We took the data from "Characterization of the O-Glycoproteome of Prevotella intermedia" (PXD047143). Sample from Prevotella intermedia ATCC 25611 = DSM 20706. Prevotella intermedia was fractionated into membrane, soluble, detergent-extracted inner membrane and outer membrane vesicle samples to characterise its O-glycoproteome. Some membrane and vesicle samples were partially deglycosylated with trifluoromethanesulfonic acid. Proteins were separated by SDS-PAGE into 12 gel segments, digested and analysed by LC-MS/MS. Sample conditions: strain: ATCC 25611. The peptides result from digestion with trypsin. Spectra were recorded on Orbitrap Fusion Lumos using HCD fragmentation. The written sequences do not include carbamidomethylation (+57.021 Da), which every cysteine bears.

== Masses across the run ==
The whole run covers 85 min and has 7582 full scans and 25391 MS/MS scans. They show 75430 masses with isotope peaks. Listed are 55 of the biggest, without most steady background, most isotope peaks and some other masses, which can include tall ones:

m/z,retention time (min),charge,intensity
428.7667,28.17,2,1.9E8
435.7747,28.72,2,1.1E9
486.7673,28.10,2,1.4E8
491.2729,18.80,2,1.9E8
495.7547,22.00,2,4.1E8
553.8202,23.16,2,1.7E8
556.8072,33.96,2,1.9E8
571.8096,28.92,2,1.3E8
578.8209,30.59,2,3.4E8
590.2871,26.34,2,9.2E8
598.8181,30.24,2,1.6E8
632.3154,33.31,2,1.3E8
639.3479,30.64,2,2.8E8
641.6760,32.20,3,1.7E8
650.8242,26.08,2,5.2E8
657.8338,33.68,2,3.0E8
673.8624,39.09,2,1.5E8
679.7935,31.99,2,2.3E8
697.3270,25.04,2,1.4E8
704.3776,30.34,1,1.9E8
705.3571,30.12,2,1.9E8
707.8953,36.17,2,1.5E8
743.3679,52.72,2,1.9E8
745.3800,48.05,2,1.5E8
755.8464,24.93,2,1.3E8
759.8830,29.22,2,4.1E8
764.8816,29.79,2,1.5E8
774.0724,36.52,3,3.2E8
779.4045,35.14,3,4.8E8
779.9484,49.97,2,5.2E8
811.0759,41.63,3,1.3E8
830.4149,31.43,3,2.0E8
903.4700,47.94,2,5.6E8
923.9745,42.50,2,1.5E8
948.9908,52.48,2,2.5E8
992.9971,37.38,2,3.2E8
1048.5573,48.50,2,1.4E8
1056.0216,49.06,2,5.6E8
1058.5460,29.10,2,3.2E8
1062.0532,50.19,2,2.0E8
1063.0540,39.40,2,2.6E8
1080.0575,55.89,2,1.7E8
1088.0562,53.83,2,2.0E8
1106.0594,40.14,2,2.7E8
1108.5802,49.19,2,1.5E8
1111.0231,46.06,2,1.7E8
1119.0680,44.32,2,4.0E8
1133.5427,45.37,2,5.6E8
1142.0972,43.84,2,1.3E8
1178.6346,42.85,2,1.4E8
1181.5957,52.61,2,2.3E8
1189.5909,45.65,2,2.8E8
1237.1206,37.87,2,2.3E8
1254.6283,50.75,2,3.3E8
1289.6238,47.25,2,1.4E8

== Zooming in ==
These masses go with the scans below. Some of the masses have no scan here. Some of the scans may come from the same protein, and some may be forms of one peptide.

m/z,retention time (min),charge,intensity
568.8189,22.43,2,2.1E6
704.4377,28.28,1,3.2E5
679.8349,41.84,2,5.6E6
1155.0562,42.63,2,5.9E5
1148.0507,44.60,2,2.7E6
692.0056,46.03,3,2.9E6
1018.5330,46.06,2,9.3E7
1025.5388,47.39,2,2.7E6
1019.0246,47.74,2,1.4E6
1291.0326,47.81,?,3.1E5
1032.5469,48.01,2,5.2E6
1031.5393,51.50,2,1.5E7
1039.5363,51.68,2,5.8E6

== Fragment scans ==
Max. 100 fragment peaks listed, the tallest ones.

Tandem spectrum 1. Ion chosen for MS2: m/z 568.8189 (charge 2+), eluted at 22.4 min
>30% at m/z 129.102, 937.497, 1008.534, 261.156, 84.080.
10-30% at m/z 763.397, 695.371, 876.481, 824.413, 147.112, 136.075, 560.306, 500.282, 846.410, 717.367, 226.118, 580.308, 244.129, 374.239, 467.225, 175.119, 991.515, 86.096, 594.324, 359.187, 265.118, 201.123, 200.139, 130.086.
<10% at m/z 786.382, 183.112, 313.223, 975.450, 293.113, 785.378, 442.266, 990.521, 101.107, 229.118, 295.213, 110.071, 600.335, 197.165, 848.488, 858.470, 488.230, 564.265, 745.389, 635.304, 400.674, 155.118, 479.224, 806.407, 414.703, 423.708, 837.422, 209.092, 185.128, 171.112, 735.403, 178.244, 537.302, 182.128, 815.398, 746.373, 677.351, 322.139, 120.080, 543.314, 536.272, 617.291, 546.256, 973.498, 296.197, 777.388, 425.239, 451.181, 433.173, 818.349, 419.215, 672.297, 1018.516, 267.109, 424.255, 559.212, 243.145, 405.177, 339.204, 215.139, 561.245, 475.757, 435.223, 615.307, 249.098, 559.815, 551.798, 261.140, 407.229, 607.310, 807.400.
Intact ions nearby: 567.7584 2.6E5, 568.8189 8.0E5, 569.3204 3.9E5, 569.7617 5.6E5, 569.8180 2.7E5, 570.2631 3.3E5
First choice: KALETGYINK (99%)
Labelled peaks:
- imm(K-NH3), 84.080
- imm(L/I), 86.096
- a1, 101.107
- y1-H2O, 129.102
- y1-NH3, 130.086
- imm(Y), 136.075
- y1, 147.112
- b2-H2O, 182.128
- b2-NH3, 183.112
- internal AL, 185.128
- b2, 200.139
- y2-H2O, 243.145
- y2-NH3, 244.129
- y2, 261.156
- b3-H2O, 295.213
- b3-NH3, 296.197
- b3, 313.223
- internal TGY, 322.139
- y3, 374.239
- b4-H2O, 424.255
- b4-NH3, 425.239
- internal TGYI, 435.223
- b4, 442.266
- internal ETGY, 451.181
- y4, 537.302
- b5, 543.314
- parent-H2O++, 559.815
- parent-NH3++, 560.306
- y5, 594.324
- b6, 600.335
- y6, 695.371
- a7, 735.403
- b7-H2O, 745.389
- b7-NH3, 746.373
- b7, 763.397
- y7-H2O, 806.407
- y7, 824.413
- a8, 848.488
- b8-H2O, 858.470
- b8, 876.481
- y8, 937.497
- b9-NH3, 973.498
- b9, 990.521
- y9-NH3, 991.515
- y9, 1008.534

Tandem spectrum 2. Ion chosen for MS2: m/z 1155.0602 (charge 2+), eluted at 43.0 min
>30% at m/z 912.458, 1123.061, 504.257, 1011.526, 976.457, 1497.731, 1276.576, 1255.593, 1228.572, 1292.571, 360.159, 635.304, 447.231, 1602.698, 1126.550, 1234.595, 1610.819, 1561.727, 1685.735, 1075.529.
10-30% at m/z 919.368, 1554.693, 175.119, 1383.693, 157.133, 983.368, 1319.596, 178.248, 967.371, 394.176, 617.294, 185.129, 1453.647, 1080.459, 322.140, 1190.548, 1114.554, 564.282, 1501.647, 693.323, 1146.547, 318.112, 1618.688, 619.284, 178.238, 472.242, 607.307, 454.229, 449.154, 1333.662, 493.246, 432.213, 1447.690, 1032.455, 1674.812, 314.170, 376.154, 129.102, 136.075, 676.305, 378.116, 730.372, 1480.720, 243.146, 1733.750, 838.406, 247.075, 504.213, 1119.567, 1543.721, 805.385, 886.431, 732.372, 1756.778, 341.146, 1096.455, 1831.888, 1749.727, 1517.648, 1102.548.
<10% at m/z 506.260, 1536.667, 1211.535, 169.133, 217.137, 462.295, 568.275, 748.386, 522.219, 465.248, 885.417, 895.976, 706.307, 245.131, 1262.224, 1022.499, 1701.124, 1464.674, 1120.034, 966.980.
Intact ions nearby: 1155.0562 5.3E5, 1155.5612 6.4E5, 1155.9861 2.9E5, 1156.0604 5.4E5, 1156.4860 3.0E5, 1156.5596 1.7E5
First choice: ALETGYINKEDVPM[+15.9949]LDE[+14.0157]WR (85%)
Labelled peaks:
- imm(Y), 136.075
- a2, 157.133
- y1, 175.119
- b2, 185.129
- b3, 314.170
- internal TGY, 322.140
- internal M[+15.9949]LD, 376.154
- b5-H2O, 454.229
- b5, 472.242
- y3, 504.257
- a6, 607.307
- b6-H2O, 617.294
- y4, 619.284
- b6, 635.304
- b7-H2O, 730.372
- y5, 732.372
- b7, 748.386
- y7-CH4SO, 912.458
- y7, 976.457
- y8-CH4SO, 1011.526
- y8, 1075.529
- b10-NH3, 1102.548
- b10, 1119.567
- parent-CH4SO++, 1123.061
- y9-CH4SO, 1126.550
- parent-NH3++, 1146.547
- y9, 1190.548
- b11, 1234.595
- y10-CH4SO, 1255.593
- y10, 1319.596
- b12, 1333.662
- y11-CH4SO, 1383.693
- y11, 1447.690
- y12-CH4SO, 1497.731
- y12-H2O, 1543.721
- y12, 1561.727
- y13-CH4SO, 1610.819
- y13, 1674.812

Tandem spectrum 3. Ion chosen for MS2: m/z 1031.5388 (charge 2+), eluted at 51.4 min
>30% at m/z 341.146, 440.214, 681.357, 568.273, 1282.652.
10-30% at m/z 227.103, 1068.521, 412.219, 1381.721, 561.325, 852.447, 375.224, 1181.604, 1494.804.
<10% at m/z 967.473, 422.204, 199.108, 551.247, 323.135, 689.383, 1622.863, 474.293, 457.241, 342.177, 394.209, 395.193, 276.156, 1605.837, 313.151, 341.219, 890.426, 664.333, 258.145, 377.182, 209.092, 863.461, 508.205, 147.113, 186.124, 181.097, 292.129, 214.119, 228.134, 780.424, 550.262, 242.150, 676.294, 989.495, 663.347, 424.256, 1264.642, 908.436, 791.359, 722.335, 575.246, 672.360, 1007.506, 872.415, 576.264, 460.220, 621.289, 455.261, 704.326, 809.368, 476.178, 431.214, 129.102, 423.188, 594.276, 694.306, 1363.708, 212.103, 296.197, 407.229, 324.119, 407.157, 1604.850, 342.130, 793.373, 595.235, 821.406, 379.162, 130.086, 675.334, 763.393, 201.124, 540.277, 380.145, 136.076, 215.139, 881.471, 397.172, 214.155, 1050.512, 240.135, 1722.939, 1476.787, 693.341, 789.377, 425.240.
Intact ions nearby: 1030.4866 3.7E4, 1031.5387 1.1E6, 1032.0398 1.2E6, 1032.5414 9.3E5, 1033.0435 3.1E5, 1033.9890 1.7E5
First choice: [+26.0157]-EANVQLVTLTDYQSVVEK (85%)
Labelled peaks:
- y1-H2O, 129.102
- y1-NH3, 130.086
- imm(Y), 136.076
- y1, 147.113
- internal NV-CO, 186.124
- a2, 199.108
- internal VT, 201.124
- b2-H2O, 209.092
- internal NV, 214.119
- internal QL-CO, 214.155
- internal TL, 215.139
- b2, 227.103
- internal VQ, 228.134
- internal QL, 242.150
- y2-H2O, 258.145
- y2, 276.156
- internal YQ, 292.129
- a3, 313.151
- b3-H2O, 323.135
- b3-NH3, 324.119
- b3, 341.146
- internal VQL, 341.219
- internal NVQ, 342.177
- y3, 375.224
- internal YQS, 379.162
- internal TDY, 380.145
- internal DYQ, 407.157
- a4, 412.219
- b4-H2O, 422.204
- b4-NH3, 423.188
- internal TLTD, 431.214
- b4, 440.214
- internal NVQL, 455.261
- y4, 474.293
- internal TDYQ, 508.205
- a5, 540.277
- b5-H2O, 550.262
- b5-NH3, 551.247
- y5, 561.325
- b5, 568.273
- b6-H2O, 663.347
- b6-NH3, 664.333
- y6-NH3, 672.360
- b6, 681.357
- y6, 689.383
- b7-NH3, 763.393
- b7, 780.424
- y7, 852.447
- b8-H2O, 863.461
- b8, 881.471
- y8, 967.473
- y9-H2O, 1050.512
- y9, 1068.521
- y10, 1181.604
- y11-H2O, 1264.642
- y11, 1282.652
- y12-H2O, 1363.708
- y12, 1381.721
- y13-H2O, 1476.787
- y13, 1494.804
- y14-H2O, 1604.850
- y14-NH3, 1605.837
- y14, 1622.863

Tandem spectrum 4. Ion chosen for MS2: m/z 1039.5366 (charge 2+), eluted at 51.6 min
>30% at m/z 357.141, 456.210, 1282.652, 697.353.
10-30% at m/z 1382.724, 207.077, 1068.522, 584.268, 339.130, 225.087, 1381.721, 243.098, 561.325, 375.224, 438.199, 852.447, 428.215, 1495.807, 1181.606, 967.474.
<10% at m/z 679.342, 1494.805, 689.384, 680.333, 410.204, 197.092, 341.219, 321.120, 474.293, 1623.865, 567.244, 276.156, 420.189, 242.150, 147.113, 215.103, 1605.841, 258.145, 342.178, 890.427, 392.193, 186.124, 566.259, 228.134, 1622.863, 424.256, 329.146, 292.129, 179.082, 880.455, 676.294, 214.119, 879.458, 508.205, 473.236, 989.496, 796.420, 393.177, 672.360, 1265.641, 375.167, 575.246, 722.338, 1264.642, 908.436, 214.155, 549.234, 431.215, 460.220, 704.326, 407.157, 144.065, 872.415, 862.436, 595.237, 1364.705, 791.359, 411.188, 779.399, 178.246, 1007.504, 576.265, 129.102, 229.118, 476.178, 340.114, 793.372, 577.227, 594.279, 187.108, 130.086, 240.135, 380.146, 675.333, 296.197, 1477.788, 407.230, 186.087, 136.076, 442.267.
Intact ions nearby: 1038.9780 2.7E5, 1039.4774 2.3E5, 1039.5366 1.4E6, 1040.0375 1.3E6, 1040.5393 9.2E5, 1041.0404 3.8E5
Relative to scan 3, this peptide measures about 16.00 Da heavier. The peaks in common include scan 3's y7, y8, y9, y10, y11, y12, y13 and y14. Shifted by that mass: scan 3's b2 to 243.098, b3 to 357.141, b4 to 456.210, b5 to 584.268, b6 to 697.353.
First choice: [+42.0106]-EANVQLVTLTDYQSVVEK (80%)
Labelled peaks:
- y1-H2O, 129.102
- y1-NH3, 130.086
- imm(Y), 136.076
- a1, 144.065
- y1, 147.113
- internal AN, 186.087
- internal NV-CO, 186.124
- internal SV, 187.108
- internal NV, 214.119
- internal QL-CO, 214.155
- a2, 215.103
- b2-H2O, 225.087
- internal VQ, 228.134
- internal VE, 229.118
- internal QL, 242.150
- b2, 243.098
- y2-H2O, 258.145
- y2, 276.156
- internal YQ, 292.129
- a3, 329.146
- b3-H2O, 339.130
- b3-NH3, 340.114
- internal VQL, 341.219
- internal NVQ, 342.178
- b3, 357.141
- y3, 375.224
- internal TDY, 380.146
- internal DYQ, 407.157
- a4, 428.215
- internal TLTD, 431.215
- b4-H2O, 438.199
- internal QLVT, 442.267
- b4, 456.210
- y4, 474.293
- internal TDYQ, 508.205
- y5, 561.325
- b5-H2O, 566.259
- b5-NH3, 567.244
- b5, 584.268
- y6-NH3, 672.360
- b6-H2O, 679.342
- y6, 689.384
- b6, 697.353
- b7-NH3, 779.399
- b7, 796.420
- y7, 852.447
- b8-H2O, 879.458
- b8-H2O M+1, 880.455
- y8, 967.474
- y9, 1068.522
- y10, 1181.606
- y11-H2O, 1264.642
- y11-H2O M+1, 1265.641
- y11, 1282.652
- y12-NH3, 1364.705
- y12, 1381.721
- y12 M+1, 1382.724
- y13-NH3, 1477.788
- y13, 1494.805
- y13 M+1, 1495.807
- y14-NH3, 1605.841
- y14, 1622.863
- y14 M+1, 1623.865

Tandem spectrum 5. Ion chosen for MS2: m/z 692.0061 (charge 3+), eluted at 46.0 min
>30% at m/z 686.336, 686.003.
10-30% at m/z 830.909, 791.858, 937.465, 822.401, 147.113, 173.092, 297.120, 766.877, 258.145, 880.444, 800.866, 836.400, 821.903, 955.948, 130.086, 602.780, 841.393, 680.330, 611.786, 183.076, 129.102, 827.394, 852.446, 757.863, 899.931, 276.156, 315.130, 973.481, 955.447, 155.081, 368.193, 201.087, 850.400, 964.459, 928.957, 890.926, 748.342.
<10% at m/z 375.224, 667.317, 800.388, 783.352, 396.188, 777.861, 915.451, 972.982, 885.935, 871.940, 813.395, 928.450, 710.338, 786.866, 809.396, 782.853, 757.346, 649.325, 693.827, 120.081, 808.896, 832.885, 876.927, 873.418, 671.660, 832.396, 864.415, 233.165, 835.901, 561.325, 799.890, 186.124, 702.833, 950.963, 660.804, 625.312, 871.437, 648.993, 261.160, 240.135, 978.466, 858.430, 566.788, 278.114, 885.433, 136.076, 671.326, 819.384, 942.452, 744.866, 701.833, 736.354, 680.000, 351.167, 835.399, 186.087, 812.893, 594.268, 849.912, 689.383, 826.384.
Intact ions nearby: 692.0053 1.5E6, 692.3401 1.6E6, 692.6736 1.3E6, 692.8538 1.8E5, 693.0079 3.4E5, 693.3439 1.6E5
Compared with scan 3, the neutral mass is about 11.93 Da heavier. The peaks in common include scan 3's y1, y2, y3, y5, y6 and y7.
First choice: EANVQLVTLTDYQSVVEK with a calcium ion in place of two protons (+37.947 Da) (unlocalised) (90%)
Labelled peaks:
- y1-H2O, 129.102
- y1-NH3, 130.086
- imm(Y), 136.076
- y1, 147.113
- a2, 173.092
- b2-H2O, 183.076
- internal AN, 186.087
- b2, 201.087
- y2-H2O, 258.145
- y2, 276.156
- b3-H2O, 297.120
- b3, 315.130
- y3, 375.224
- b4-H2O, 396.188
- y5, 561.325
- y16+++, 625.312
- y17+++, 648.993
- y17+++ M+1, 649.325
- y11++, 660.804
- parent-H2O+++, 686.003
- parent-NH3+++, 686.336
- y6, 689.383
- y12++, 710.338
- y13++, 766.877
- y14-H2O++, 821.903
- y14-NH3++, 822.401
- y14++, 830.909
- y7, 852.446
- y15-H2O++, 871.437
- y15-H2O++ M+1, 871.940
- y15++, 880.444
- y16-NH3++, 928.957
- y16++, 937.465
- y17++, 972.982
- y17++ M+1, 973.481

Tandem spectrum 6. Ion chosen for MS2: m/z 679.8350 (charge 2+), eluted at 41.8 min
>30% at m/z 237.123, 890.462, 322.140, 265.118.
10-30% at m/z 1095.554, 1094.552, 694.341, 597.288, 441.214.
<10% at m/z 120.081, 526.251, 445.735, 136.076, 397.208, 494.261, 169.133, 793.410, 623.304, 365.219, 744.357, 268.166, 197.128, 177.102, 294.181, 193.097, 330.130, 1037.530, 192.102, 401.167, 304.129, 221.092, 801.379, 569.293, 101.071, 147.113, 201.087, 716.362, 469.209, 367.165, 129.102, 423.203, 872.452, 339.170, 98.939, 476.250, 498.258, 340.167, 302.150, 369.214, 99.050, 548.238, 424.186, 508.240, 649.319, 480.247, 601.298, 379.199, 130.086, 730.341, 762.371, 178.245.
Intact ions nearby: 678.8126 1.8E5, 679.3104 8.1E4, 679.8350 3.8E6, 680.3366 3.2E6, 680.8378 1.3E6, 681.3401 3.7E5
First choice: TYGFPVAEEAFK (99%)
Labelled peaks:
- imm(F), 120.081
- y1-H2O, 129.102
- y1-NH3, 130.086
- imm(Y), 136.076
- y1, 147.113
- internal PV-CO, 169.133
- internal YG-CO, 193.097
- internal PV, 197.128
- internal AE, 201.087
- internal YG, 221.092
- a2, 237.123
- b2, 265.118
- internal PVA, 268.166
- y2, 294.181
- internal GFP, 302.150
- b3-H2O, 304.129
- b3, 322.140
- internal AEE, 330.130
- y3, 365.219
- y7++, 397.208
- internal AEEA, 401.167
- a4, 441.214
- y8++, 445.735
- b4, 469.209
- y4-H2O, 476.250
- y4, 494.261
- internal PVAEE, 526.251
- internal PVAEEA, 597.288
- y5, 623.304
- y6, 694.341
- y7, 793.410
- y8-H2O, 872.452
- y8, 890.462
- y9, 1037.530
- y10, 1094.552
- y10 M+1, 1095.554

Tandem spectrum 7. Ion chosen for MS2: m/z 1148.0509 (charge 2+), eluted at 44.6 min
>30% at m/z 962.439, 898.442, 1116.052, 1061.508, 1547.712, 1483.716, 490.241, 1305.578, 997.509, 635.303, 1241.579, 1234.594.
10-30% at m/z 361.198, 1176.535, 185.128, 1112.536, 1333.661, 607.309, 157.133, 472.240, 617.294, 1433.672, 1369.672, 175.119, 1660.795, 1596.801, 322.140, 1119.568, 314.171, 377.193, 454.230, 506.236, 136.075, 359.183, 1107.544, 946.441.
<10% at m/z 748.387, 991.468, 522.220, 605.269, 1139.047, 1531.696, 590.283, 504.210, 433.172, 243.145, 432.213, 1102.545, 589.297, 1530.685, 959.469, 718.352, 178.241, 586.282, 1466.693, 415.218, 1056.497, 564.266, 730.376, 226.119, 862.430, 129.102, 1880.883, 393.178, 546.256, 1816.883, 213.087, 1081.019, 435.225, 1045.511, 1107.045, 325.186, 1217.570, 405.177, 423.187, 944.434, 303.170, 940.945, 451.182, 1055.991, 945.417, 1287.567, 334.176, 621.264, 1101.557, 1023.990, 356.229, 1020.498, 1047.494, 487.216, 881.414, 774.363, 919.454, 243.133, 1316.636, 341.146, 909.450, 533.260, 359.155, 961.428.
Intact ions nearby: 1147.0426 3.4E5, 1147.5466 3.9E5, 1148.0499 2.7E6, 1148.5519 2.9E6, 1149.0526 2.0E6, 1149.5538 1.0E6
Against scan 2, this peptide measures about 14.02 Da lighter. Recurring here: that scan's b3, b5, b6, b7, b10, b11, b12 and y1. Moved by the same mass: scan 2's y3 to 490.241, y4 to 605.269, y5 to 718.352, y7 to 962.439, y8 to 1061.508.
First choice: ALETGYINKEDVPM[+15.9949]LDEWR (99%)
Labelled peaks:
- imm(Y), 136.075
- a2, 157.133
- y1, 175.119
- b2, 185.128
- internal LE, 243.133
- internal NK, 243.145
- b3, 314.171
- internal TGY, 322.140
- internal GYI, 334.176
- internal INK, 356.229
- y2, 361.198
- b4, 415.218
- internal TGYI, 435.225
- internal ETGY, 451.182
- b5-H2O, 454.230
- b5, 472.240
- internal NKED, 487.216
- y3, 490.241
- y4, 605.269
- a6, 607.309
- b6-H2O, 617.294
- b6, 635.303
- y5, 718.352
- b7-H2O, 730.376
- b7, 748.387
- y12++, 774.363
- b8, 862.430
- y7-CH4SO, 898.442
- y15++, 940.945
- y7-H2O, 944.434
- y7-NH3, 945.417
- y16-CH4SO++, 959.469
- y7, 962.439
- y16++, 991.468
- y8-CH4SO, 997.509
- y17-CH4SO++, 1023.990
- y17++, 1055.991
- y17++ M+1, 1056.497
- y8, 1061.508
- b10-H2O, 1101.557
- b10-NH3, 1102.545
- y18++, 1112.536
- parent-CH4SO++, 1116.052
- b10, 1119.568
- parent-H2O++, 1139.047
- y9, 1176.535
- b11-NH3, 1217.570
- b11, 1234.594
- y10-CH4SO, 1241.579
- y10-H2O, 1287.567
- y10, 1305.578
- b12-NH3, 1316.636
- b12, 1333.661
- y11-CH4SO, 1369.672
- y11, 1433.672
- y12-CH4SO, 1483.716
- y12-NH3, 1530.685
- y12-NH3 M+1, 1531.696
- y12, 1547.712
- y13-CH4SO, 1596.801
- y13, 1660.795
- y15-CH4SO, 1816.883
- y15, 1880.883

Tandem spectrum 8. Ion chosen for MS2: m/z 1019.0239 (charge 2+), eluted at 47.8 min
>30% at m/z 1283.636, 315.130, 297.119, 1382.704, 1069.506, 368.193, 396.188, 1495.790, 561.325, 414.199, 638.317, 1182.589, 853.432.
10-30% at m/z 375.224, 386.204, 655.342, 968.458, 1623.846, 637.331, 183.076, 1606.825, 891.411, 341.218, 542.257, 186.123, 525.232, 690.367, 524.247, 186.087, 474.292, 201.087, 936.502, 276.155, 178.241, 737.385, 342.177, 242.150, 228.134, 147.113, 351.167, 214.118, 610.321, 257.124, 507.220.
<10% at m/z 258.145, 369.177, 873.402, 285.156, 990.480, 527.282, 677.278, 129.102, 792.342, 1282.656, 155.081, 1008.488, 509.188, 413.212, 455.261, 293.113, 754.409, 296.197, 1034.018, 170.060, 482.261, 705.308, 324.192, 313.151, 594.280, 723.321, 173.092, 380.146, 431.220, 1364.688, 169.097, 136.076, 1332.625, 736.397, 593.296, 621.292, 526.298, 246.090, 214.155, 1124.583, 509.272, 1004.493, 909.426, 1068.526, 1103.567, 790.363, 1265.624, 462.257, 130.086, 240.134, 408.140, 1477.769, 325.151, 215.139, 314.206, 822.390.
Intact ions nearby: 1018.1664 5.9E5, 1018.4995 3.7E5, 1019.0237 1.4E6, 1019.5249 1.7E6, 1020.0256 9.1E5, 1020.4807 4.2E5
Compared with scan 3, the neutral mass is about 25.03 Da lighter. The peaks in common include that scan's y1, y2, y3, y4 and y5.
First choice: EANVQLVTLTDYQ[+0.9840]SVVEK (99%)
Labelled peaks:
- y1-H2O, 129.102
- y1-NH3, 130.086
- imm(Y), 136.076
- y1, 147.113
- a2, 173.092
- b2-H2O, 183.076
- internal AN, 186.087
- internal NV-CO, 186.123
- b2, 201.087
- internal NV, 214.118
- internal QL-CO, 214.155
- internal TL, 215.139
- internal VQ, 228.134
- internal QL, 242.150
- y2-H2O, 258.145
- y2, 276.155
- internal ANV, 285.156
- internal YQ[+0.9840], 293.113
- internal LVT-H2O, 296.197
- b3-H2O, 297.119
- internal LVT, 314.206
- b3, 315.130
- internal VQL, 341.218
- internal NVQ, 342.177
- y3, 375.224
- internal TDY, 380.146
- a4, 386.204
- b4-H2O, 396.188
- internal DYQ[+0.9840], 408.140
- internal ANVQ, 413.212
- b4, 414.199
- internal NVQL, 455.261
- y4, 474.292
- internal TDYQ[+0.9840], 509.188
- b5-H2O, 524.247
- b5-NH3, 525.232
- b5, 542.257
- y5, 561.325
- b6-H2O, 637.331
- b6-NH3, 638.317
- b6, 655.342
- y6, 690.367
- b7-H2O, 736.397
- b7-NH3, 737.385
- b7, 754.409
- y7, 853.432
- y8, 968.458
- y9, 1069.506
- y10, 1182.589
- y11-H2O, 1265.624
- y11, 1283.636
- y12-H2O, 1364.688
- y12, 1382.704
- y13-H2O, 1477.769
- y13, 1495.790
- y14-NH3, 1606.825
- y14, 1623.846

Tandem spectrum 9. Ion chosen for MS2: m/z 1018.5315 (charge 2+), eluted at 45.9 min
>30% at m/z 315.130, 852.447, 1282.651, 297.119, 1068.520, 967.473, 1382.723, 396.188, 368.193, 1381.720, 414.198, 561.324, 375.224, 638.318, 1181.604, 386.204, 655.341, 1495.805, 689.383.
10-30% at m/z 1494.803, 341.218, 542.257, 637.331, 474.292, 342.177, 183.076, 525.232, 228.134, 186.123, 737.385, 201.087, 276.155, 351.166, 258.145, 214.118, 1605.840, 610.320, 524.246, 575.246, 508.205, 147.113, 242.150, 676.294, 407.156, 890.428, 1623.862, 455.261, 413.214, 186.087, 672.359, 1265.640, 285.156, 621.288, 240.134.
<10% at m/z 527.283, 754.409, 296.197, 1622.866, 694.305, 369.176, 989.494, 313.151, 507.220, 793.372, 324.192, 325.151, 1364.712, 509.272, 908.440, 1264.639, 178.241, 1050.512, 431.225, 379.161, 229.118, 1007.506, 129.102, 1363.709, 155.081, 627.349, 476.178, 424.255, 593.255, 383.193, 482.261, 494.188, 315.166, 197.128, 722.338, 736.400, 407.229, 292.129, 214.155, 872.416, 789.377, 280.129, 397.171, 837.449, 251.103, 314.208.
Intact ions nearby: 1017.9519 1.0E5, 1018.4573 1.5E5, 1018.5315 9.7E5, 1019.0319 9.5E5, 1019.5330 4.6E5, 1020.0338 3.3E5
Against scan 8, this peptide measures about 0.98 Da lighter. Recurring here: scan 8's b5, b6, b7, y1, y2, y3, y4 and y5. Moved by the same mass: scan 8's y6 to 689.383, y7 to 852.447, y8 to 967.473, y9 to 1068.520, y10 to 1181.604.
First choice: EANVQLVTLTDYQSVVEK (99%)
Labelled peaks:
- y1-H2O, 129.102
- y1, 147.113
- b2-H2O, 183.076
- internal AN, 186.087
- internal NV-CO, 186.123
- b2, 201.087
- internal NV, 214.118
- internal QL-CO, 214.155
- internal VQ, 228.134
- internal VE, 229.118
- internal QL, 242.150
- y2-H2O, 258.145
- y2, 276.155
- internal ANV, 285.156
- internal YQ, 292.129
- internal LVT-H2O, 296.197
- b3-H2O, 297.119
- internal LVT, 314.208
- b3, 315.130
- internal QSV, 315.166
- internal VQL, 341.218
- internal NVQ, 342.177
- y3, 375.224
- internal YQS, 379.161
- a4, 386.204
- b4-H2O, 396.188
- b4-NH3, 397.171
- internal DYQ, 407.156
- internal ANVQ, 413.214
- b4, 414.198
- internal NVQL, 455.261
- y4, 474.292
- internal DYQS, 494.188
- internal TDYQ, 508.205
- b5-H2O, 524.246
- b5-NH3, 525.232
- b5, 542.257
- y5, 561.324
- a6, 627.349
- b6-H2O, 637.331
- b6-NH3, 638.318
- b6, 655.341
- y6-NH3, 672.359
- y6, 689.383
- b7-H2O, 736.400
- b7-NH3, 737.385
- b7, 754.409
- b8-H2O, 837.449
- y7, 852.447
- y8, 967.473
- y9-H2O, 1050.512
- y9, 1068.520
- y10, 1181.604
- y11-H2O, 1264.639
- y11-H2O M+1, 1265.640
- y11, 1282.651
- y12-H2O, 1363.709
- y12-H2O M+1, 1364.712
- y12, 1381.720
- y12 M+1, 1382.723
- y13, 1494.803
- y13 M+1, 1495.805
- y14-NH3, 1605.840
- y14, 1622.866
- y14 M+1, 1623.862

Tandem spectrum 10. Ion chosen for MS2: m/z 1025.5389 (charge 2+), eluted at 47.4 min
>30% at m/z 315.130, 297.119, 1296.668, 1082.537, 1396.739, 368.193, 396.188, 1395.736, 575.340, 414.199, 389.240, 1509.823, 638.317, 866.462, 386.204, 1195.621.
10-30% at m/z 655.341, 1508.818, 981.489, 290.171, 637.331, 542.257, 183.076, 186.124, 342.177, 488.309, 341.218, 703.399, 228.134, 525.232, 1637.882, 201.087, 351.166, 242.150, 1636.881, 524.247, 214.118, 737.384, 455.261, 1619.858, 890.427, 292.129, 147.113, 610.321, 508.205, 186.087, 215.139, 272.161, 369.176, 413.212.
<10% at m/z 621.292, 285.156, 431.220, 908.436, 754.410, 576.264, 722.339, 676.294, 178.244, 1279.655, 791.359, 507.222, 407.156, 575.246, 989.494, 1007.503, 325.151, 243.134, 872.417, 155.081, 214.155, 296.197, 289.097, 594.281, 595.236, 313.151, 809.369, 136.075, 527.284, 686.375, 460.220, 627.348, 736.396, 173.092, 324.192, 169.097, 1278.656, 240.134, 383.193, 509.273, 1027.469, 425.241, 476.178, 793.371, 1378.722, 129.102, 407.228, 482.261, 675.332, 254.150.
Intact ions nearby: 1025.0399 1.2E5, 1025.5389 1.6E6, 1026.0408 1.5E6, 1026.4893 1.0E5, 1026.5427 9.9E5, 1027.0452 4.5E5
Against scan 9, this peptide measures about 14.01 Da heavier. Shared peaks include scan 9's b2, b3, b4, b5, b6, b7 and y1. Moved by the same mass: scan 9's y2 to 290.171, y3 to 389.240, y4 to 488.309, y5 to 575.340, y6 to 703.399.
First choice: EANVQLVTLTDYQSVVE[+14.0157]K (90%)
Labelled peaks:
- y1-H2O, 129.102
- imm(Y), 136.075
- y1, 147.113
- a2, 173.092
- b2-H2O, 183.076
- internal AN, 186.087
- internal NV-CO, 186.124
- b2, 201.087
- internal NV, 214.118
- internal QL-CO, 214.155
- internal TL, 215.139
- internal VQ, 228.134
- internal QL, 242.150
- internal VE[+14.0157], 243.134
- y2-H2O, 272.161
- internal ANV, 285.156
- y2, 290.171
- internal YQ, 292.129
- b3-H2O, 297.119
- b3, 315.130
- internal VQL, 341.218
- internal NVQ, 342.177
- a4, 386.204
- y3, 389.240
- b4-H2O, 396.188
- internal DYQ, 407.156
- internal ANVQ, 413.212
- b4, 414.199
- internal NVQL, 455.261
- y4, 488.309
- internal TDYQ, 508.205
- b5-H2O, 524.247
- b5-NH3, 525.232
- b5, 542.257
- y5, 575.340
- a6, 627.348
- b6-H2O, 637.331
- b6-NH3, 638.317
- b6, 655.341
- y6-NH3, 686.375
- y6, 703.399
- b7-H2O, 736.396
- b7-NH3, 737.384
- b7, 754.410
- y7, 866.462
- y8, 981.489
- y9, 1082.537
- y10, 1195.621
- y11-H2O, 1278.656
- y11-H2O M+1, 1279.655
- y11, 1296.668
- y12-NH3, 1378.722
- y12, 1395.736
- y12 M+1, 1396.739
- y13, 1508.818
- y13 M+1, 1509.823
- y14-NH3, 1619.858
- y14, 1636.881
- y14 M+1, 1637.882

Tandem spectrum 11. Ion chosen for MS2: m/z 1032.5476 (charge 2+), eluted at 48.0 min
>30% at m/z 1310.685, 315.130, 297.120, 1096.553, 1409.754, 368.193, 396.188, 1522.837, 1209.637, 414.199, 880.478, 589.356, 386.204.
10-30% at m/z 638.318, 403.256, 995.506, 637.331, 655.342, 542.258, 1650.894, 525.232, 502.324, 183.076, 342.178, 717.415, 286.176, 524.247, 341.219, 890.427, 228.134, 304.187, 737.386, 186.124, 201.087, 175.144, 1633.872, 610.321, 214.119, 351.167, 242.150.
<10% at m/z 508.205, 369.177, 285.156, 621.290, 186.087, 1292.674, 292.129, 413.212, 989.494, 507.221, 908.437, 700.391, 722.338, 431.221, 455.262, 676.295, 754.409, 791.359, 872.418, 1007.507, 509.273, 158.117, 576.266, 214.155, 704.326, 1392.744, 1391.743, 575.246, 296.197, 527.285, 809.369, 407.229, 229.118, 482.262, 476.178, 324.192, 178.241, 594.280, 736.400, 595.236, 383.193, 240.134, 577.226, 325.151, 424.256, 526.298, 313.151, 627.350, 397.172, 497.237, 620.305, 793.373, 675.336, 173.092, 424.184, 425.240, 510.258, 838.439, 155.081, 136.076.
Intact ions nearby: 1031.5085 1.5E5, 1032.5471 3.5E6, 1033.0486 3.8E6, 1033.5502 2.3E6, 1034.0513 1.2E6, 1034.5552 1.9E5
First choice: unassigned

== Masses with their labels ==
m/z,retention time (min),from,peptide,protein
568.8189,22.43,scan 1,KALETGYINK,pyrE
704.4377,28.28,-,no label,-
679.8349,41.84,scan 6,TYGFPVAEEAFK,pyrE
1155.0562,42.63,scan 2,ALETGYINKEDVPM[+15.9949]LDE[+14.0157]WR,pyrE
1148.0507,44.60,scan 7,ALETGYINKEDVPM[+15.9949]LDEWR,pyrE
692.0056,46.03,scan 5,EANVQLVTLTDYQSVVEK with a calcium ion in place of two protons (+37.947 Da); the site is not settled,pyrE
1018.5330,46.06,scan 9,EANVQLVTLTDYQSVVEK,pyrE
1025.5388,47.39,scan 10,EANVQLVTLTDYQSVVE[+14.0157]K,pyrE
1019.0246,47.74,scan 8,EANVQLVTLTDYQ[+0.9840]SVVEK,pyrE
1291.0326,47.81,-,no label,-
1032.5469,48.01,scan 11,no label,-
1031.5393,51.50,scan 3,[+26.0157]-EANVQLVTLTDYQSVVEK,pyrE
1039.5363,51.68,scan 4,[+42.0106]-EANVQLVTLTDYQSVVEK (uncertain),"pyrE, if the peptide is right"

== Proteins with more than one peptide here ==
- Scans 1, 2, 3, 5, 6, 7, 8, 9 and 10: 4 peptides of Orotate phosphoribosyltransferase (pyrE, A0A0H5B1T6). These scans cover residues 154-202 of its 210 residues. Scan 4 may belong here too.